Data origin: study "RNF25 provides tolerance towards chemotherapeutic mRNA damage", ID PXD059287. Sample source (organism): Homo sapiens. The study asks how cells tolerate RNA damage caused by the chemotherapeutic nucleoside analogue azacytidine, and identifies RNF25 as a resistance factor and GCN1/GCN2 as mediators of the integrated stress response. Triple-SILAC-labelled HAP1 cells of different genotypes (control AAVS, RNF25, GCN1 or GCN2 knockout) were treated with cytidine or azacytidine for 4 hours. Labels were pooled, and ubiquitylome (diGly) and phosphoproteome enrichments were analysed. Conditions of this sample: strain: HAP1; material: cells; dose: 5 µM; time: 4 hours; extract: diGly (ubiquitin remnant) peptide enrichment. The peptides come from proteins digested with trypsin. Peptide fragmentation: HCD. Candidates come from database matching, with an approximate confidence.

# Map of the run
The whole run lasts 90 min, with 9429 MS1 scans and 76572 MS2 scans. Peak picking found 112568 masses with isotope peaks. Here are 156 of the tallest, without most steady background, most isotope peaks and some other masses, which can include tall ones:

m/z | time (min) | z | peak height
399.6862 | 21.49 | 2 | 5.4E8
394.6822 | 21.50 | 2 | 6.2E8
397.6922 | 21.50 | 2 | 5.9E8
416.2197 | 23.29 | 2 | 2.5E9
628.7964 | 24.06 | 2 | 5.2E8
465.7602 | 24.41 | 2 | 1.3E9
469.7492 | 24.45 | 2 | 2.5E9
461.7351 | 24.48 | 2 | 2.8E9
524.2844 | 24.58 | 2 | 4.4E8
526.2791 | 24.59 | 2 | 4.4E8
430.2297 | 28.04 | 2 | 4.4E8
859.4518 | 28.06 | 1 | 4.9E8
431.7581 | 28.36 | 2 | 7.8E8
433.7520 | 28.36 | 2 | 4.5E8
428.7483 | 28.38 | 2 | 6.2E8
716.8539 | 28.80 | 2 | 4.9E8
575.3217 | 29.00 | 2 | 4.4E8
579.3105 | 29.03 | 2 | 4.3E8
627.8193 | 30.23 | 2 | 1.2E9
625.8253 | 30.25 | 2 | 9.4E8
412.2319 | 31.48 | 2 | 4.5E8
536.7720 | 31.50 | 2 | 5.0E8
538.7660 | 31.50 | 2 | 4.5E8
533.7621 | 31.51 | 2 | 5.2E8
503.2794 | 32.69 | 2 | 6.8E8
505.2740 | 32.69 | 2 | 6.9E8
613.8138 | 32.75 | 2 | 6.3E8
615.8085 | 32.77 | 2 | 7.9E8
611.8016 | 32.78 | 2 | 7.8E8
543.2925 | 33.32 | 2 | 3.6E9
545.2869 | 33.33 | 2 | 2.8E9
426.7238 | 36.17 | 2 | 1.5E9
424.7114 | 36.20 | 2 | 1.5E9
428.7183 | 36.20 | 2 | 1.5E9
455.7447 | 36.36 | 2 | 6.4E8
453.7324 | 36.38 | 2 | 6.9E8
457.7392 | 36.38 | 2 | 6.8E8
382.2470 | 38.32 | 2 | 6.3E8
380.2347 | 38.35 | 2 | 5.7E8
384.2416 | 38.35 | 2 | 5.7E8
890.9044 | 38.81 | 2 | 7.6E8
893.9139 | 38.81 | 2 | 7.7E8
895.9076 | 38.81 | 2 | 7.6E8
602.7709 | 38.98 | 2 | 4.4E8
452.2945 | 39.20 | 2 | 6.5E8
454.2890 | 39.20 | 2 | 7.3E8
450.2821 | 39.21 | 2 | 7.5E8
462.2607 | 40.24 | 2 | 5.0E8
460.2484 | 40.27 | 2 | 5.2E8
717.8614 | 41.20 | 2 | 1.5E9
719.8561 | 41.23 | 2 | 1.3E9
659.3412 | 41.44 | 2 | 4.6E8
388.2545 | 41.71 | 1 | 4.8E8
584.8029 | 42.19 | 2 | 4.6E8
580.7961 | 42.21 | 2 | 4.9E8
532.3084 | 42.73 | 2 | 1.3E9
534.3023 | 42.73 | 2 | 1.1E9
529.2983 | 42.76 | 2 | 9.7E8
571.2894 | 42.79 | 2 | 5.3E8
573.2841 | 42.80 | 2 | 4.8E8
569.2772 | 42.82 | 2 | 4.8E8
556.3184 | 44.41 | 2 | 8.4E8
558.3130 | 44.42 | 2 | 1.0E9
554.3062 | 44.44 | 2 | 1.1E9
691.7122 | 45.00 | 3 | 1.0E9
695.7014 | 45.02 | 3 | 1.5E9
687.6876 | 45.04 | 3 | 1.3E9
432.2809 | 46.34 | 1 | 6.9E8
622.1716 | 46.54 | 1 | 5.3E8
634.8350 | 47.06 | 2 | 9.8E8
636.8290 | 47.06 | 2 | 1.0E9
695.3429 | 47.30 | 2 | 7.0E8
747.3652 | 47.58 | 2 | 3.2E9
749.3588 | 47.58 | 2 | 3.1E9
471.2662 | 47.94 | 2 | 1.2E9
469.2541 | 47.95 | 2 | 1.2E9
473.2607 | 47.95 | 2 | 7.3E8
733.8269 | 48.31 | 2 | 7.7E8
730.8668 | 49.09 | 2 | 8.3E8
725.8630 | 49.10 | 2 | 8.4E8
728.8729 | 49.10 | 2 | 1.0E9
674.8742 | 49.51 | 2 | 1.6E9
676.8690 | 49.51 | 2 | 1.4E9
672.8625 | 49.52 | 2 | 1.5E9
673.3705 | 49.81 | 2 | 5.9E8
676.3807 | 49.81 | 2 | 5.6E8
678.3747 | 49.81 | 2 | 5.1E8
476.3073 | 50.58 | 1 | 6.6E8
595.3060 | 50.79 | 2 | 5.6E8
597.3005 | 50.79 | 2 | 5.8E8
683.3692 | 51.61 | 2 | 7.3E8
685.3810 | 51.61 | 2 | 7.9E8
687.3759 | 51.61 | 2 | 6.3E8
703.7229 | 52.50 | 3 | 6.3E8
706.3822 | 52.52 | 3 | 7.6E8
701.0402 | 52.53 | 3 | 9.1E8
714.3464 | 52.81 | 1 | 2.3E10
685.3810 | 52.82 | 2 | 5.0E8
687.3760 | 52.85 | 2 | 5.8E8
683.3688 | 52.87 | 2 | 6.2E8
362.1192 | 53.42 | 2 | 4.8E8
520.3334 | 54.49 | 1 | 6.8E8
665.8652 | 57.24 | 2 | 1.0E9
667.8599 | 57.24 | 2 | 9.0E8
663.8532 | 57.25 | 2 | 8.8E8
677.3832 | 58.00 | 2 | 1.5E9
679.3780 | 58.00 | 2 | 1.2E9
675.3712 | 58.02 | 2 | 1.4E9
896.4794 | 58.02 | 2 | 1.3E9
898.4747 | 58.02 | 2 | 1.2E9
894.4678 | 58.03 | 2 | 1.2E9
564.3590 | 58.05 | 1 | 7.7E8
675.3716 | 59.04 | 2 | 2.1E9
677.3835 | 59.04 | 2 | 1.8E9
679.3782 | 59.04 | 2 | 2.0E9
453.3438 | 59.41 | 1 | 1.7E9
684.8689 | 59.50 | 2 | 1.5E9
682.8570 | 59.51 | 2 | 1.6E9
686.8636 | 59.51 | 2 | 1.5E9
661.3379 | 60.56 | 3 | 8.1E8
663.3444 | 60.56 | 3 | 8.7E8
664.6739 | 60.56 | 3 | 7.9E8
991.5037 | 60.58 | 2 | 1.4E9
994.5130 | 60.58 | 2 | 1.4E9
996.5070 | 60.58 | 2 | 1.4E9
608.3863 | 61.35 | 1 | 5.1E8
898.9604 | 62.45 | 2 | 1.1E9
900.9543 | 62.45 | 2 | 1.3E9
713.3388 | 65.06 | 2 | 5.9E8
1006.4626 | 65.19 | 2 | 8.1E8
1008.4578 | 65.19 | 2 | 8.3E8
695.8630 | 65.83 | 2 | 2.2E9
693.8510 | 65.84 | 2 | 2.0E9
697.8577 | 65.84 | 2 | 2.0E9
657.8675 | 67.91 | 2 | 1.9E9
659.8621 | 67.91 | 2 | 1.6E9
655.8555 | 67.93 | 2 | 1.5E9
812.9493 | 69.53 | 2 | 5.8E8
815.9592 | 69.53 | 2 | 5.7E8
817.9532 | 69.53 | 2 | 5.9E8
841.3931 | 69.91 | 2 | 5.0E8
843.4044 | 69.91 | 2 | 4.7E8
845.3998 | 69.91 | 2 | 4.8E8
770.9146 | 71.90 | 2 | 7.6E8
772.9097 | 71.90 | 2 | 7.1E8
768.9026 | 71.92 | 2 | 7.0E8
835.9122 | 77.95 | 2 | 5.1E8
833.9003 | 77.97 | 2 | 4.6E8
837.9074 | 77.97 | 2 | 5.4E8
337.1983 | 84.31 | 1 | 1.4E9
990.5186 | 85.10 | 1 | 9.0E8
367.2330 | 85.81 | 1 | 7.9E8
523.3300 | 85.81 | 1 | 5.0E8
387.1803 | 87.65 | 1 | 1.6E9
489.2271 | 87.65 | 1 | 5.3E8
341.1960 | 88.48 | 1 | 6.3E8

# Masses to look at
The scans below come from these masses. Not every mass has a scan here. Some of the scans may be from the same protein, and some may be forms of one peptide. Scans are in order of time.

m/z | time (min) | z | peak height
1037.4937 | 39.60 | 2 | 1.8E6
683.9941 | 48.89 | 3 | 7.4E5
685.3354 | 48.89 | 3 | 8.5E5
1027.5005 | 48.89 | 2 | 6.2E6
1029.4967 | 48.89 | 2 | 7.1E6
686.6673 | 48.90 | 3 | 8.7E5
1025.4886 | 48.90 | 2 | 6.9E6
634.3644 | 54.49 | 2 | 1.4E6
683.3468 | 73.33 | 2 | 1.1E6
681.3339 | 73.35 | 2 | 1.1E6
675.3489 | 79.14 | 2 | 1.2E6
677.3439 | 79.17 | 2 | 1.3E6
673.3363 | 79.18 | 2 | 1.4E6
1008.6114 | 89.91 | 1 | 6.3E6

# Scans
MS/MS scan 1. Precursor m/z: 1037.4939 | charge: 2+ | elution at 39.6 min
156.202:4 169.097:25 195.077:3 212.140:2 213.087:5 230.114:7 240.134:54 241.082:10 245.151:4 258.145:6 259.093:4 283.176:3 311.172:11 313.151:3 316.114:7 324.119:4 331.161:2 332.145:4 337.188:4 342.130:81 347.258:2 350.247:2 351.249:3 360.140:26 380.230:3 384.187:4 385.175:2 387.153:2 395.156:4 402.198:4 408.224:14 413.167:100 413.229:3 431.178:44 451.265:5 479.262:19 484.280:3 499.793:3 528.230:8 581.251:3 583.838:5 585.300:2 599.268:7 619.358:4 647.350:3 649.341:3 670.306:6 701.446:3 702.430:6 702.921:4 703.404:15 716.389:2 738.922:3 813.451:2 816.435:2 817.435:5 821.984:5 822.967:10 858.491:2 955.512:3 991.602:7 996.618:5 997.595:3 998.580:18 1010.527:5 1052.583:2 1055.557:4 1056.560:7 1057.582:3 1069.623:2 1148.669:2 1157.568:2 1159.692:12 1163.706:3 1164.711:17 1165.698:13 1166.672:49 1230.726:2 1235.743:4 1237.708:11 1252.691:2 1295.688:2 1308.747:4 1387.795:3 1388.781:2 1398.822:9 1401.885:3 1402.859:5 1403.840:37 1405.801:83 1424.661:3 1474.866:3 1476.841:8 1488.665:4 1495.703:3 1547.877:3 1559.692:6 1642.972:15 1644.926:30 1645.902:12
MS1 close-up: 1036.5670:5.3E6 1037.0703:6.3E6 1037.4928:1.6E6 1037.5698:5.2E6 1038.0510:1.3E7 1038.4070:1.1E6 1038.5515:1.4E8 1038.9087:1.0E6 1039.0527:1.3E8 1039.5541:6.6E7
Top candidate: TQTAIASEDM(+15.99)PNTLTEAEK(+8.01) [55%]
Fragment ions: 213.087 (b2-NH3), 230.114 (b2), 313.151 (b3-H2O), 331.161 (b3), 384.187 (b4-H2O), 385.175 (b4-NH3), 402.198 (b4), 585.300 (y5), 1010.527 (y9), 1157.568 (y10), 1424.661 (y13-CH4SO), 1488.665 (y13), 1495.703 (y14-CH4SO), 1559.692 (y14)

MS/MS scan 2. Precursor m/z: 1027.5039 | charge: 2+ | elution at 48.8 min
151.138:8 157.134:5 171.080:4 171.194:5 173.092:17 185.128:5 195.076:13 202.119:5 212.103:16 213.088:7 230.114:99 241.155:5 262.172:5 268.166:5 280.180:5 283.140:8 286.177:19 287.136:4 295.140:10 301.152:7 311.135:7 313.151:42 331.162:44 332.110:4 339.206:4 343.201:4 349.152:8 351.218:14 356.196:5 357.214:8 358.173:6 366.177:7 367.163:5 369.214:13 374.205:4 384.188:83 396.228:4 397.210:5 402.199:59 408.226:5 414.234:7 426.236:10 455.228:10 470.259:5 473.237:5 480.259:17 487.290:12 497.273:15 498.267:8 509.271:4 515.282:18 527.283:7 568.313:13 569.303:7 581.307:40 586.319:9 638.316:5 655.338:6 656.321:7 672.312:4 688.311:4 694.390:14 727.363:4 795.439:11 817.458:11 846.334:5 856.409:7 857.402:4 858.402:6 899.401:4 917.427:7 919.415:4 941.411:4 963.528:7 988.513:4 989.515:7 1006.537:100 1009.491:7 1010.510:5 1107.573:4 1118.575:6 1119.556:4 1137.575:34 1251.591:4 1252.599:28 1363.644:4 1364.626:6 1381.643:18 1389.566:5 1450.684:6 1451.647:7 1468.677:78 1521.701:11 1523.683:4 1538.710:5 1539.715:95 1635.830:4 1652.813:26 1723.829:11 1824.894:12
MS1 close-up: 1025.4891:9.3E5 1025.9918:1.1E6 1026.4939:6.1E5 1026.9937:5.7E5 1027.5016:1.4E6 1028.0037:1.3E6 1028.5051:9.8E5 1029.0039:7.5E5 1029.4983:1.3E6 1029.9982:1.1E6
Top candidate: TQTAIASEDMPNTLTEAEK(+4.03) [99%]
Fragment ions: 151.138 (y1), 157.134 (internal AI-CO), 173.092 (internal TA), 185.128 (internal AI), 202.119 (a2), 212.103 (b2-H2O), 213.088 (b2-NH3), 230.114 (b2), 262.172 (y2-H2O), 268.166 (internal TAI-H2O), 280.180 (y2), 283.140 (internal QTA-H2O), 286.177 (internal TAI), 301.152 (internal QTA), 313.151 (b3-H2O), 331.162 (b3), 332.110 (internal SED), 351.218 (y3), 357.214 (internal TAIA), 374.205 (a4), 384.188 (b4-H2O), 402.199 (b4), 414.234 (internal QTAI), 426.236 (internal PNTL), 480.259 (y4), 487.290 (a5), 497.273 (b5-H2O), 515.282 (b5), 527.283 (internal PNTLT), 568.313 (b6-H2O), 581.307 (y5), 586.319 (b6), 655.338 (b7-H2O), 656.321 (b7-NH3), 694.390 (y6), 795.439 (y7), 917.427 (b9), 989.515 (y9-NH3), 1006.537 (y9), 1119.556 (y10-H2O), 1137.575 (y10), 1252.599 (y11), 1363.644 (y12-H2O), 1364.626 (y12-NH3), 1381.643 (y12), 1451.647 (y13-NH3), 1468.677 (y13), 1521.701 (y14-H2O), 1539.715 (y14), 1723.829 (y16), 1824.894 (y17)

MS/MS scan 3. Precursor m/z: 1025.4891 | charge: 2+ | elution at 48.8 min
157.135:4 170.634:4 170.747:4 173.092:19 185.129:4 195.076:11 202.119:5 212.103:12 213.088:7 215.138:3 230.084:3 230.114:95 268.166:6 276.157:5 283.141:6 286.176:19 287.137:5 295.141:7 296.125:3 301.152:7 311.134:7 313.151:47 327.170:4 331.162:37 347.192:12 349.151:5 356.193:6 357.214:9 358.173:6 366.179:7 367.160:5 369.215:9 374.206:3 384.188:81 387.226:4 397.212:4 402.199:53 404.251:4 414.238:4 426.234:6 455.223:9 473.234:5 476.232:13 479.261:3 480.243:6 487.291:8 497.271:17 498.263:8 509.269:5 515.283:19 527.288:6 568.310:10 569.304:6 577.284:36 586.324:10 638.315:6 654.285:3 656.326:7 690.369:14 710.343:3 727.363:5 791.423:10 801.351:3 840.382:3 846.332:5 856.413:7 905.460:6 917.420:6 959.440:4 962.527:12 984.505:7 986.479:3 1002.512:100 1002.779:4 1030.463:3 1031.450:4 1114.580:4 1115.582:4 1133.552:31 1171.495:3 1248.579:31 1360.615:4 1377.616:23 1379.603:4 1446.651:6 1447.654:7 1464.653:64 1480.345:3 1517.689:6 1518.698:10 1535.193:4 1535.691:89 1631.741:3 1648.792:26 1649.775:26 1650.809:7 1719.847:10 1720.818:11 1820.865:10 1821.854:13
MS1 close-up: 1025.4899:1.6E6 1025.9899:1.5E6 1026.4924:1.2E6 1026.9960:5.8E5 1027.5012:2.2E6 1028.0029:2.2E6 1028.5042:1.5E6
Compared with scan 2, this peptide measures about 4.03 Da lighter. The peaks in common include scan 2's b2, b3, b4, b5, b6 and b9. Moved by the same mass: scan 2's y2 to 276.157, y3 to 347.192, y4 to 476.232, y5 to 577.284, y6 to 690.369.
Top candidate: TQTAIASEDMPNTLTEAEK [99%]
Fragment ions: 157.135 (internal AI-CO), 173.092 (internal TA), 185.129 (internal AI), 202.119 (a2), 212.103 (b2-H2O), 213.088 (b2-NH3), 215.138 (internal TL), 230.114 (b2), 268.166 (internal TAI-H2O), 276.157 (y2), 283.141 (internal QTA-H2O), 286.176 (internal TAI), 301.152 (internal QTA), 313.151 (b3-H2O), 331.162 (b3), 347.192 (y3), 357.214 (internal TAIA), 374.206 (a4), 384.188 (b4-H2O), 402.199 (b4), 414.238 (internal QTAI), 426.234 (internal PNTL), 476.232 (y4), 487.291 (a5), 497.271 (b5-H2O), 515.283 (b5), 568.310 (b6-H2O), 577.284 (y5), 586.324 (b6), 656.326 (b7-NH3), 690.369 (y6), 791.423 (y7), 905.460 (y8), 917.420 (b9), 984.505 (y9-H2O), 1002.512 (y9), 1133.552 (y10), 1248.579 (y11), 1360.615 (b13), 1377.616 (y12), 1446.651 (y13-H2O), 1447.654 (y13-H2O isotope), 1464.653 (y13), 1517.689 (y14-H2O), 1518.698 (y14-H2O isotope), 1535.691 (y14), 1631.741 (y15-NH3), 1820.865 (y17), 1821.854 (y17 isotope)

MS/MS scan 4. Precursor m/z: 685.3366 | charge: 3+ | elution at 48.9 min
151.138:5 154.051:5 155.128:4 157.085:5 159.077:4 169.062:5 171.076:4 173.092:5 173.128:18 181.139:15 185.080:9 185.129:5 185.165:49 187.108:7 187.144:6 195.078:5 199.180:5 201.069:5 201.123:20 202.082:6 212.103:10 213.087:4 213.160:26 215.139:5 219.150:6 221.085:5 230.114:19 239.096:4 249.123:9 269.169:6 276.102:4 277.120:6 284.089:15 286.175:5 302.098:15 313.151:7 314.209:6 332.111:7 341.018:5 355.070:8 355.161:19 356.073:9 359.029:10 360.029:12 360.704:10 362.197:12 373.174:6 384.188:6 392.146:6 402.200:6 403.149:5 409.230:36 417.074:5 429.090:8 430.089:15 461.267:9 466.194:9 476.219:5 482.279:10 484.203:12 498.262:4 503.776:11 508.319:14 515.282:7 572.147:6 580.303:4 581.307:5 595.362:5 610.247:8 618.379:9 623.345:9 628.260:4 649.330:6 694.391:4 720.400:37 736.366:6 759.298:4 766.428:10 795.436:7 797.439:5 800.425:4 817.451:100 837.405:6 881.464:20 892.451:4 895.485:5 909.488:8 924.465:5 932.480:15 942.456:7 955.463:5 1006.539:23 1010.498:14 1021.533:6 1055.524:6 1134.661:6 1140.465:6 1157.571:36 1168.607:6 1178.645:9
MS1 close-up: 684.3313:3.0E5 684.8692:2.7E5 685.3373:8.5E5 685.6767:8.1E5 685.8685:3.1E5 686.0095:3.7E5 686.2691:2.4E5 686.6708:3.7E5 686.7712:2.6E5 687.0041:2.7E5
Same neutral mass as scan 2, at another charge and at about the same time. Recurring here: scan 2's b2, b4, b5, y1, y5, y6, y7 and y9.
Top candidate: TQTAIASEDMPNTLTEAEK(+4.03) [90%]
Fragment ions: 151.138 (y1), 212.103 (b2-H2O), 213.087 (b2-NH3), 230.114 (b2), 313.151 (b3-H2O), 384.188 (b4-H2O), 402.200 (b4), 498.262 (b5-NH3), 503.776 (y9++), 515.282 (b5), 581.307 (y5), 694.391 (y6), 795.436 (y7), 892.451 (y8-NH3), 909.488 (y8), 1006.539 (y9)

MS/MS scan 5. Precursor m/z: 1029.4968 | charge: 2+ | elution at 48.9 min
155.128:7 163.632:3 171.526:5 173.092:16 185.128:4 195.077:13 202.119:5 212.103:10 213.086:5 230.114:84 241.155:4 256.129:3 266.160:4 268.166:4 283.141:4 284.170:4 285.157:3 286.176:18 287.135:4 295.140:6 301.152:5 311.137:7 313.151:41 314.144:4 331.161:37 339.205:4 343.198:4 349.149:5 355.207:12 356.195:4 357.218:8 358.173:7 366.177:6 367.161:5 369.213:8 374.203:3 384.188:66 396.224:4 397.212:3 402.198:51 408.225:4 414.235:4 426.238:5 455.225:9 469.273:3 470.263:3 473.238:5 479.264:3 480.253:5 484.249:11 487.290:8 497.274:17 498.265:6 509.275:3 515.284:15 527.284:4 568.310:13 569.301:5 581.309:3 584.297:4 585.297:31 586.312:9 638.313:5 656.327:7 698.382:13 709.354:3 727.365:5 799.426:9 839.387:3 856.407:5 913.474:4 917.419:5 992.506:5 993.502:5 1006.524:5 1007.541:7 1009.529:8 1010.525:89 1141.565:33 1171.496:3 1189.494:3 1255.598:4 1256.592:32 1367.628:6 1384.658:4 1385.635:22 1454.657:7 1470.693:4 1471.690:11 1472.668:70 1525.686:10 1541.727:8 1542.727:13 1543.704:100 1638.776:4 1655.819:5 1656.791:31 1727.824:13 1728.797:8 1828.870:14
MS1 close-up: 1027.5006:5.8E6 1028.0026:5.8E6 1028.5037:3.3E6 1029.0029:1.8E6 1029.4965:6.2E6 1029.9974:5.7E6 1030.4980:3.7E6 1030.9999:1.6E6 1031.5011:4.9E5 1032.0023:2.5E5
Compared with scan 3, this peptide measures about 8.02 Da heavier. The peaks in common include scan 3's b2, b3, b4, b5 and b9. Shifted by that mass: scan 3's y2 to 284.170, y3 to 355.207, y4 to 484.249, y5 to 585.297, y6 to 698.382.
Top candidate: TQTAIASEDMPNTLTEAEK(+8.01) [99%]
Fragment ions: 155.128 (y1), 173.092 (internal TA), 185.128 (internal AI), 202.119 (a2), 212.103 (b2-H2O), 213.086 (b2-NH3), 230.114 (b2), 266.160 (y2-H2O), 268.166 (internal TAI-H2O), 283.141 (internal QTA-H2O), 284.170 (y2), 286.176 (internal TAI), 301.152 (internal QTA), 313.151 (b3-H2O), 331.161 (b3), 343.198 (internal AIAS), 355.207 (y3), 374.203 (a4), 384.188 (b4-H2O), 402.198 (b4), 414.235 (internal QTAI), 426.238 (internal PNTL), 484.249 (y4), 487.290 (a5), 497.274 (b5-H2O), 515.284 (b5), 527.284 (internal PNTLT), 568.310 (b6-H2O), 585.297 (y5), 656.327 (b7-NH3), 698.382 (y6), 799.426 (y7), 913.474 (y8), 917.419 (b9), 992.506 (y9-H2O), 993.502 (y9-NH3), 1010.525 (y9), 1141.565 (y10), 1256.592 (y11), 1367.628 (y12-H2O), 1385.635 (y12), 1454.657 (y13-H2O), 1472.668 (y13), 1525.686 (y14-H2O), 1543.704 (y14), 1638.776 (y15-H2O), 1656.791 (y15), 1727.824 (y16), 1828.870 (y17)

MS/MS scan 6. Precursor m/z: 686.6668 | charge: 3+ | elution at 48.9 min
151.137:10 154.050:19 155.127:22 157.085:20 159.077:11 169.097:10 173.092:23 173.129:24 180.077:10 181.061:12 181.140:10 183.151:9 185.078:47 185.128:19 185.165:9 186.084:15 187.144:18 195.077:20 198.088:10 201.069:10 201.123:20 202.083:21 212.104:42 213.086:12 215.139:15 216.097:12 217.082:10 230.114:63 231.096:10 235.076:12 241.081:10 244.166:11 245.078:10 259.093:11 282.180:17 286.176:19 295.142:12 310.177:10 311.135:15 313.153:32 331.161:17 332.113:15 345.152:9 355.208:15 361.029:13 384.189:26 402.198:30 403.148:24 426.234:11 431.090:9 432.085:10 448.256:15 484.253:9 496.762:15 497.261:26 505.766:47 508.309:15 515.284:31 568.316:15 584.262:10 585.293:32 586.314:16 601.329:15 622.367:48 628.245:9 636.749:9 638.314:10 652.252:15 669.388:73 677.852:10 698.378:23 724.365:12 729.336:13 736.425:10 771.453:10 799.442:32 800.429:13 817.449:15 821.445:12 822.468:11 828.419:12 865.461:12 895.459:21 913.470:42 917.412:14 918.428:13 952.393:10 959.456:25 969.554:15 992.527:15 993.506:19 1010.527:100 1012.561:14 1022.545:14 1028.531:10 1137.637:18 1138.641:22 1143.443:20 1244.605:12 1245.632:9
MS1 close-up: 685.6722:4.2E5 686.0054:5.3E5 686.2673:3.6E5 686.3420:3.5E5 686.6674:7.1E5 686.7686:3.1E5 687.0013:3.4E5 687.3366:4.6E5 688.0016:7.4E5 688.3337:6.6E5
The same neutral mass as scan 5, in a different charge state and at about the same time. The peaks in common include scan 5's y1, y3, y4, y5, y6, y7, y8 and y9.
Top candidate: TQTAIASEDMPNTLTEAEK(+8.01) [99%]
Fragment ions: 155.127 (y1), 212.104 (b2-H2O), 213.086 (b2-NH3), 230.114 (b2), 286.176 (internal TAI), 313.153 (b3-H2O), 331.161 (b3), 355.208 (y3), 384.189 (b4-H2O), 402.198 (b4), 403.148 (internal ASED), 426.234 (internal PNTL), 484.253 (y4), 496.762 (y9-H2O++), 497.261 (y9-NH3++), 505.766 (y9++), 515.284 (b5), 568.316 (b6-H2O), 585.293 (y5), 586.314 (b6), 698.378 (y6), 799.442 (y7), 895.459 (y8-H2O), 913.470 (y8), 917.412 (b9), 992.527 (y9-H2O), 993.506 (y9-NH3), 1010.527 (y9)

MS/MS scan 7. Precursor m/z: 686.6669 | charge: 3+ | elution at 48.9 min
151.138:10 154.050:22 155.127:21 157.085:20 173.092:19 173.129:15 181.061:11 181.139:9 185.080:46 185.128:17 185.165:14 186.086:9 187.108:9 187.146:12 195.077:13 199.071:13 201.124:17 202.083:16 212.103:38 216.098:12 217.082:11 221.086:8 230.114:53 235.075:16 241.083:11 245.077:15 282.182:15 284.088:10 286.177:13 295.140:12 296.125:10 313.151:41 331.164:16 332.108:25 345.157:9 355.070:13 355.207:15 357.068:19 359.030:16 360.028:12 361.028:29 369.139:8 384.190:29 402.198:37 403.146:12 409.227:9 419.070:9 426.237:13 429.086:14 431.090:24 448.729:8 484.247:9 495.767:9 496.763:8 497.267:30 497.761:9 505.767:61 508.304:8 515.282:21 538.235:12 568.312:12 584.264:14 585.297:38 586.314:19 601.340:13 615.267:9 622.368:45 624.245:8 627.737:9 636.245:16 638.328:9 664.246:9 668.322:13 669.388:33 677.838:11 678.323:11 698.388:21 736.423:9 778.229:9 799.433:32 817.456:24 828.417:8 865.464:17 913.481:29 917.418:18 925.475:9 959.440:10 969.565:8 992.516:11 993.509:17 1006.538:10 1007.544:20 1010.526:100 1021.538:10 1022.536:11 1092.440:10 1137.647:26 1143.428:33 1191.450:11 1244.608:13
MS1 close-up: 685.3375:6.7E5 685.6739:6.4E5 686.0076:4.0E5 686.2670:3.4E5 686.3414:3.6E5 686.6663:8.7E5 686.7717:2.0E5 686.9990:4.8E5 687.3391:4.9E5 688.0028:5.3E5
The same neutral mass as scan 5, at another charge and at about the same time. Shared peaks include that scan's y1, y3, y4, y5, y6, y7, y8 and y9.
Top candidate: TQTAIASEDMPNTLTEAEK(+8.01) [99%]
Fragment ions: 155.127 (y1), 212.103 (b2-H2O), 230.114 (b2), 286.177 (internal TAI), 313.151 (b3-H2O), 331.164 (b3), 332.108 (internal SED), 355.207 (y3), 384.190 (b4-H2O), 402.198 (b4), 403.146 (internal ASED), 426.237 (internal PNTL), 448.729 (y8-NH3++), 484.247 (y4), 496.763 (y9-H2O++), 497.267 (b5-H2O), 505.767 (y9++), 515.282 (b5), 568.312 (b6-H2O), 585.297 (y5), 586.314 (b6), 698.388 (y6), 799.433 (y7), 913.481 (y8), 917.418 (b9), 992.516 (y9-H2O), 993.509 (y9-NH3), 1010.526 (y9)

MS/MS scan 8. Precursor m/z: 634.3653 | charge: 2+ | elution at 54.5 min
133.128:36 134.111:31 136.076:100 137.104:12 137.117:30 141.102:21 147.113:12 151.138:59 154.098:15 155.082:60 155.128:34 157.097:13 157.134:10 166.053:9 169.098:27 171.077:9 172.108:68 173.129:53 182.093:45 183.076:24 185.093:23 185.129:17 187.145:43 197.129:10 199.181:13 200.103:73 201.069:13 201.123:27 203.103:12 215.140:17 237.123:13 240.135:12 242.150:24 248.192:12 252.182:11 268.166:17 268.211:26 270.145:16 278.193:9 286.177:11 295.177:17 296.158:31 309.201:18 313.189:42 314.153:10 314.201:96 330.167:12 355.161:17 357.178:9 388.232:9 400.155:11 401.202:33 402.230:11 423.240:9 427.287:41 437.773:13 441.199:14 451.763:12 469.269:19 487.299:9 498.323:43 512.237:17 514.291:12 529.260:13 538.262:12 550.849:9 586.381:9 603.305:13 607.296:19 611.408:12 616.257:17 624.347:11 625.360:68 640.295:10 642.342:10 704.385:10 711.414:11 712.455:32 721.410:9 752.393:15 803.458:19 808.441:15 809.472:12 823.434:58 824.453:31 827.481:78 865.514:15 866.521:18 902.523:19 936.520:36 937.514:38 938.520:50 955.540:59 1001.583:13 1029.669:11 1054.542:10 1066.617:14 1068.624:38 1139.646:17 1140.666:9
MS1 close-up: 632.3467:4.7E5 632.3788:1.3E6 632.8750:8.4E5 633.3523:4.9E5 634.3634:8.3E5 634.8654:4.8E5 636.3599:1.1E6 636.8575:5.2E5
Top candidate: QALQDTLALYK(+4.03) [99%]
Fragment ions: 133.128 (y1-H2O), 134.111 (y1-NH3), 136.076 (imm(Y)), 151.138 (y1), 157.134 (internal AL-CO), 172.108 (a2), 182.093 (b2-H2O), 183.076 (b2-NH3), 185.129 (internal AL), 187.145 (internal TL-CO), 197.129 (internal TL-H2O), 200.103 (b2), 215.140 (internal TL), 242.150 (internal LQ), 268.166 (internal TLA-H2O), 286.177 (internal TLA), 295.177 (b3-H2O), 296.158 (b3-NH3), 313.189 (b3), 314.201 (y2), 330.167 (internal DTL), 357.178 (internal LQD), 401.202 (internal DTLA), 423.240 (b4-H2O), 427.287 (y3), 469.269 (y8-H2O++), 498.323 (y4), 538.262 (b5-H2O), 611.408 (y5), 625.360 (parent-H2O++), 640.295 (b6-NH3), 712.455 (y6), 752.393 (b7-H2O), 809.472 (y7-H2O), 823.434 (b8-H2O), 827.481 (y7), 936.520 (b9-H2O), 938.520 (y8-NH3), 955.540 (y8), 1068.624 (y9)

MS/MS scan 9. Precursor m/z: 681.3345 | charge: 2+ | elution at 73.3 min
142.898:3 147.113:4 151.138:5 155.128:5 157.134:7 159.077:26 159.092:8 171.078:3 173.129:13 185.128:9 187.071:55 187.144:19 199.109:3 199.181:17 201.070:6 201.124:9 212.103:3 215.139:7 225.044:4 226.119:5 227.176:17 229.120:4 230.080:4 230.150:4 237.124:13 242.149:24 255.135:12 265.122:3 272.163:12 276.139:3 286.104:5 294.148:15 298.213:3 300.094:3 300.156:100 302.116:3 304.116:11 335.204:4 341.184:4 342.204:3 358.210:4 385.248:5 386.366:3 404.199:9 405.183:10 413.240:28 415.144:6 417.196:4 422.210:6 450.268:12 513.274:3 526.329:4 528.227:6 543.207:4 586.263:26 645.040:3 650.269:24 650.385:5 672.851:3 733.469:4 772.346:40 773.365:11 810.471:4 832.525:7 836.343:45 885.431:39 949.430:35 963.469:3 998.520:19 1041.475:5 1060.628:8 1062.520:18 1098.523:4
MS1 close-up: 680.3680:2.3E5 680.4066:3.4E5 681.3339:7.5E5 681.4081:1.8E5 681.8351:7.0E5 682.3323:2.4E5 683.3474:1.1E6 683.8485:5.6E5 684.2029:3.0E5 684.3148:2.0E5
Top candidate: DALLLWC[+125.0477]QM[+15.9949]K [90%]
Fragment ions: 147.113 (y1), 157.134 (internal AL-CO), 159.077 (a2), 159.092 (imm(W)), 185.128 (internal AL), 187.071 (b2), 199.181 (internal LL-CO), 227.176 (internal LL), 230.150 (y2-CH4SO), 272.163 (a3), 276.139 (y2-H2O), 294.148 (y2), 298.213 (internal ALL), 300.156 (b3), 358.210 (y3-CH4SO), 385.248 (a4), 404.199 (y3-H2O), 405.183 (y3-NH3), 413.240 (b4), 415.144 (internal WC[+125.0477]), 422.210 (y3), 526.329 (b5), 528.227 (internal LWC[+125.0477]), 543.207 (internal WC[+125.0477]Q), 586.263 (y4-CH4SO), 650.269 (y4), 772.346 (y5-CH4SO), 836.343 (y5), 885.431 (y6-CH4SO), 949.430 (y6), 998.520 (y7-CH4SO), 1062.520 (y7)

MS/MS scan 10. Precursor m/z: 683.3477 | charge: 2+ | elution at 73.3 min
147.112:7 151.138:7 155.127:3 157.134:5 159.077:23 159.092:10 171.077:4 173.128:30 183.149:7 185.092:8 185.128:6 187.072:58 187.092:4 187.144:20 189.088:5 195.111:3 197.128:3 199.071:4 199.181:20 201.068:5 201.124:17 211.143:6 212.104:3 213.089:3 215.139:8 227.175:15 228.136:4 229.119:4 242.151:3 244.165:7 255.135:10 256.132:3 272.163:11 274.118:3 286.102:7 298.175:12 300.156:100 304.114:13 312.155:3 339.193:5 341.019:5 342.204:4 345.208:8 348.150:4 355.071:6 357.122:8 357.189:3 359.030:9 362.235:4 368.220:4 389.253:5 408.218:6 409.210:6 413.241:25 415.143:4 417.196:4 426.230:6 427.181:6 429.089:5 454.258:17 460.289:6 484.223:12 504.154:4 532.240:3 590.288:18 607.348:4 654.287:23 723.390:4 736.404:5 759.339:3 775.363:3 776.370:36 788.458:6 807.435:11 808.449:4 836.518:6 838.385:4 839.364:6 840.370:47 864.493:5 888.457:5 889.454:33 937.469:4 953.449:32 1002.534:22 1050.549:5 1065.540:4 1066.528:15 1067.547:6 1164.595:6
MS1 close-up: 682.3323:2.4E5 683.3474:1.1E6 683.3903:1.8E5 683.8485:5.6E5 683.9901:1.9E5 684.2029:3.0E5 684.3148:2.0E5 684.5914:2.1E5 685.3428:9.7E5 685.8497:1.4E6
Relative to scan 9, this peptide measures about 4.03 Da heavier. The peaks in common include scan 9's b2, b3 and b4. Shifted by that mass: that scan's y1 to 151.138, y2 to 298.175, y3 to 426.230, y4 to 654.287, y5 to 840.370.
Top candidate: DALLLWC[+125.0477]QM[+15.9949]K[+4.0251] [90%]
Fragment ions: 151.138 (y1), 159.077 (a2), 159.092 (imm(W)), 187.072 (b2), 272.163 (a3), 298.175 (y2), 300.156 (b3), 362.235 (y3-CH4SO), 409.210 (y3-NH3), 413.241 (b4), 426.230 (y3), 590.288 (y4-CH4SO), 654.287 (y4), 776.370 (y5-CH4SO), 840.370 (y5), 889.454 (y6-CH4SO), 953.449 (y6), 1002.534 (y7-CH4SO), 1066.528 (y7)

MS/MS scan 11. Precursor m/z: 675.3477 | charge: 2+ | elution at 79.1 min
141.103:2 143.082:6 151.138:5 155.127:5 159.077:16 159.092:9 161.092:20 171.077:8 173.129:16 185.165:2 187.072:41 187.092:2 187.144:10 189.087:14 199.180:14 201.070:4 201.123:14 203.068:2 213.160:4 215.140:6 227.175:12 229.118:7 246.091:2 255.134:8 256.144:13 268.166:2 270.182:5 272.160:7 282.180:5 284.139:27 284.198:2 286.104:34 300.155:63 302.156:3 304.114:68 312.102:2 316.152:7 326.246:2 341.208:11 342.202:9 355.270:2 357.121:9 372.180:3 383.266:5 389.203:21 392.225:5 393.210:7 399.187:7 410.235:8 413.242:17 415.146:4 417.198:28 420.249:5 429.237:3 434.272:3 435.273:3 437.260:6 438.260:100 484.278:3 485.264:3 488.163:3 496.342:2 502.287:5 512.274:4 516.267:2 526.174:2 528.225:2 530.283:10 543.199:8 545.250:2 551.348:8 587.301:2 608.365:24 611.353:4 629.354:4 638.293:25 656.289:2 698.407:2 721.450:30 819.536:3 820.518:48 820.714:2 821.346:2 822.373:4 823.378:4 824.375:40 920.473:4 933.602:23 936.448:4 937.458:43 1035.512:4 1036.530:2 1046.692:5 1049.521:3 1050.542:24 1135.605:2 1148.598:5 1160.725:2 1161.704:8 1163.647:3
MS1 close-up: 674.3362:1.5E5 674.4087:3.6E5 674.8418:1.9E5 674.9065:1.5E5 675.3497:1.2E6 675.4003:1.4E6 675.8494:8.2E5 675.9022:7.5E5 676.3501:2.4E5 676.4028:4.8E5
Against scan 10, the neutral mass is about 16.00 Da lighter. Recurring here: that scan's b2, b3, b4 and y1. Shifted by that mass: that scan's y2 to 282.180, y3 to 410.235, y4 to 638.293, y5 to 824.375, y6 to 937.458.
Top candidate: DALLLWC[+125.0477]QMK[+4.0251] [90%]
Fragment ions: 151.138 (y1), 159.077 (a2), 159.092 (imm(W)), 187.072 (b2), 272.160 (a3), 282.180 (y2), 300.155 (b3), 392.225 (y3-H2O), 393.210 (y3-NH3), 410.235 (y3), 413.242 (b4), 488.163 (internal C[+125.0477]QM), 528.225 (internal LWC[+125.0477]), 543.199 (internal WC[+125.0477]Q), 638.293 (y4), 656.289 (internal LWC[+125.0477]Q), 824.375 (y5), 937.458 (y6), 1050.542 (y7)

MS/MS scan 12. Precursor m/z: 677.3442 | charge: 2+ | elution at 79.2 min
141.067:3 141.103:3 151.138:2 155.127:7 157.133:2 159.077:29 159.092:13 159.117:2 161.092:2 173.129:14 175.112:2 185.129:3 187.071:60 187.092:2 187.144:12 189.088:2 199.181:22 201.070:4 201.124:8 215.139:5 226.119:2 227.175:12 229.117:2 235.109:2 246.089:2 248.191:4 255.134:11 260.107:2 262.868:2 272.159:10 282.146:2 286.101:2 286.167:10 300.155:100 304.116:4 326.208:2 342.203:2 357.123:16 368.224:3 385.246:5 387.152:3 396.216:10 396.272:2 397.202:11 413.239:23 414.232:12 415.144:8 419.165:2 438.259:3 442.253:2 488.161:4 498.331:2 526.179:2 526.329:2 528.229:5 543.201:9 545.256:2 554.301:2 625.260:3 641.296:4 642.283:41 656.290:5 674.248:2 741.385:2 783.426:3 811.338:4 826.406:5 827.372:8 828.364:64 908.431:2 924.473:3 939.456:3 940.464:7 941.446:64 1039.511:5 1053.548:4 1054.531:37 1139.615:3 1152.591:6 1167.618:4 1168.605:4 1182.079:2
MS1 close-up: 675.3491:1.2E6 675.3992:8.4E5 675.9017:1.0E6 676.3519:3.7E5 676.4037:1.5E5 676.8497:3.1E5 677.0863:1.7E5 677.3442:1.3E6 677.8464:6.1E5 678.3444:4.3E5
Compared with scan 11, the neutral mass is about 3.99 Da heavier. Shared peaks include scan 11's b2, b3 and b4. Shifted by that mass: that scan's y1 to 155.127, y2 to 286.167, y4 to 642.283, y5 to 828.364, y6 to 941.446.
Top candidate: DALLLWC[+125.0477]QMK[+8.0142] [90%]
Fragment ions: 155.127 (y1), 157.133 (internal AL-CO), 159.077 (a2), 159.092 (imm(W)), 185.129 (internal AL), 187.071 (b2), 199.181 (internal LL-CO), 227.175 (internal LL), 260.107 (internal QM), 272.159 (a3), 282.146 (b3-H2O), 286.167 (y2), 300.155 (b3), 357.123 (internal C[+125.0477]Q), 385.246 (a4), 387.152 (internal WC[+125.0477]-CO), 396.216 (y3-H2O), 397.202 (y3-NH3), 413.239 (b4), 415.144 (internal WC[+125.0477]), 488.161 (internal C[+125.0477]QM), 498.331 (a5), 526.329 (b5), 528.229 (internal LWC[+125.0477]), 543.201 (internal WC[+125.0477]Q), 625.260 (y4-NH3), 642.283 (y4), 656.290 (internal LWC[+125.0477]Q), 811.338 (y5-NH3), 828.364 (y5), 940.464 (b7), 941.446 (y6), 1054.531 (y7), 1167.618 (y8)

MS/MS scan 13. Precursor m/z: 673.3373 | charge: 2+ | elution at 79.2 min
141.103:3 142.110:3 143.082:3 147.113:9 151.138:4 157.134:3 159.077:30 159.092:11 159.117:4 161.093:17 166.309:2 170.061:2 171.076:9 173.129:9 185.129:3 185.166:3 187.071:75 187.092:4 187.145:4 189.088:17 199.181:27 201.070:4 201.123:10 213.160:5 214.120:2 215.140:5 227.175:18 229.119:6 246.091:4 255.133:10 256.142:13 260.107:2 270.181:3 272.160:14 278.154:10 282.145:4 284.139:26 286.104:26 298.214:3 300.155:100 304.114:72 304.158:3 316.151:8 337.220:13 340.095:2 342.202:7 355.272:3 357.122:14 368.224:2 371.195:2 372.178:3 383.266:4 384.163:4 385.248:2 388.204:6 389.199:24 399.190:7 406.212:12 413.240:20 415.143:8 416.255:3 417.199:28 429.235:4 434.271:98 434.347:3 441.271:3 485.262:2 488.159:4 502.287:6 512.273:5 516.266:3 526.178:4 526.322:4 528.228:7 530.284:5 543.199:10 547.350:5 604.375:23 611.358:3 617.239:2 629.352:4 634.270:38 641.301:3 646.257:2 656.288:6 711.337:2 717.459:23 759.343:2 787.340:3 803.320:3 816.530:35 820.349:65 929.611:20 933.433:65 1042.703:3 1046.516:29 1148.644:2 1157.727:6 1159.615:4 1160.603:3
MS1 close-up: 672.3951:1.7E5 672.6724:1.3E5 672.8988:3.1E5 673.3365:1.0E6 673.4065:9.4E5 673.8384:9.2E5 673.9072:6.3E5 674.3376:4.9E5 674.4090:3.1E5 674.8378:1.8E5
Against scan 11, this peptide measures about 4.02 Da lighter. Shared peaks include that scan's b2, b3 and b4. Moved by the same mass: that scan's y1 to 147.113, y2 to 278.154, y3 to 406.212, y4 to 634.270, y5 to 820.349.
Top candidate: DALLLWC[+125.0477]QMK [90%]
Fragment ions: 147.113 (y1), 159.077 (a2), 159.092 (imm(W)), 187.071 (b2), 272.160 (a3), 278.154 (y2), 282.145 (b3-H2O), 298.214 (internal ALL), 300.155 (b3), 385.248 (a4), 388.204 (y3-H2O), 406.212 (y3), 413.240 (b4), 526.322 (b5), 528.228 (internal LWC[+125.0477]), 543.199 (internal WC[+125.0477]Q), 617.239 (y4-NH3), 634.270 (y4), 656.288 (internal LWC[+125.0477]Q), 803.320 (y5-NH3), 820.349 (y5), 933.433 (y6), 1046.516 (y7)

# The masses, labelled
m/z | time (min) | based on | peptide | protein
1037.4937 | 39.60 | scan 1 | TQTAIASEDM(+15.99)PNTLTEAEK(+8.01) (uncertain) | SPTBN1, if the peptide is right
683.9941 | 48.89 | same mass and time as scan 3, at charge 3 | TQTAIASEDMPNTLTEAEK | SPTBN1
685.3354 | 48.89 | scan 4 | TQTAIASEDMPNTLTEAEK(+4.03) | SPTBN1
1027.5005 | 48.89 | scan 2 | TQTAIASEDMPNTLTEAEK(+4.03) | SPTBN1
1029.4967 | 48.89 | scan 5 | TQTAIASEDMPNTLTEAEK(+8.01) | SPTBN1
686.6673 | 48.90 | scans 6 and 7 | TQTAIASEDMPNTLTEAEK(+8.01) | SPTBN1
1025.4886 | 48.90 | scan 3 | TQTAIASEDMPNTLTEAEK | SPTBN1
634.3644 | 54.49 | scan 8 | QALQDTLALYK(+4.03) | SPTBN1
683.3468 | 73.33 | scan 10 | DALLLWC[+125.0477]QM[+15.9949]K[+4.0251] | SPTBN1 (or a close relative)
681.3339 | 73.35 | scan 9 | DALLLWC[+125.0477]QM[+15.9949]K | SPTBN1 (or a close relative)
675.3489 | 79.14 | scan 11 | DALLLWC[+125.0477]QMK[+4.0251] | SPTBN1 (or a close relative)
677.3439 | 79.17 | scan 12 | DALLLWC[+125.0477]QMK[+8.0142] | SPTBN1 (or a close relative)
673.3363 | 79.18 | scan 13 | DALLLWC[+125.0477]QMK | SPTBN1 (or a close relative)
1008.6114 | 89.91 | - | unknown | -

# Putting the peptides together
- Scans 2, 3, 4, 5, 6, 7, 8, 9, 10, 11, 12 and 13: 3 peptides of Spectrin beta chain, non-erythrocytic 1 (SPTBN1, Q01082). These scans cover residues 177-186, 843-853 and 1081-1099 of its 2364 residues. 1 of the peptides could also come from a close relative. Scan 1 may belong here too.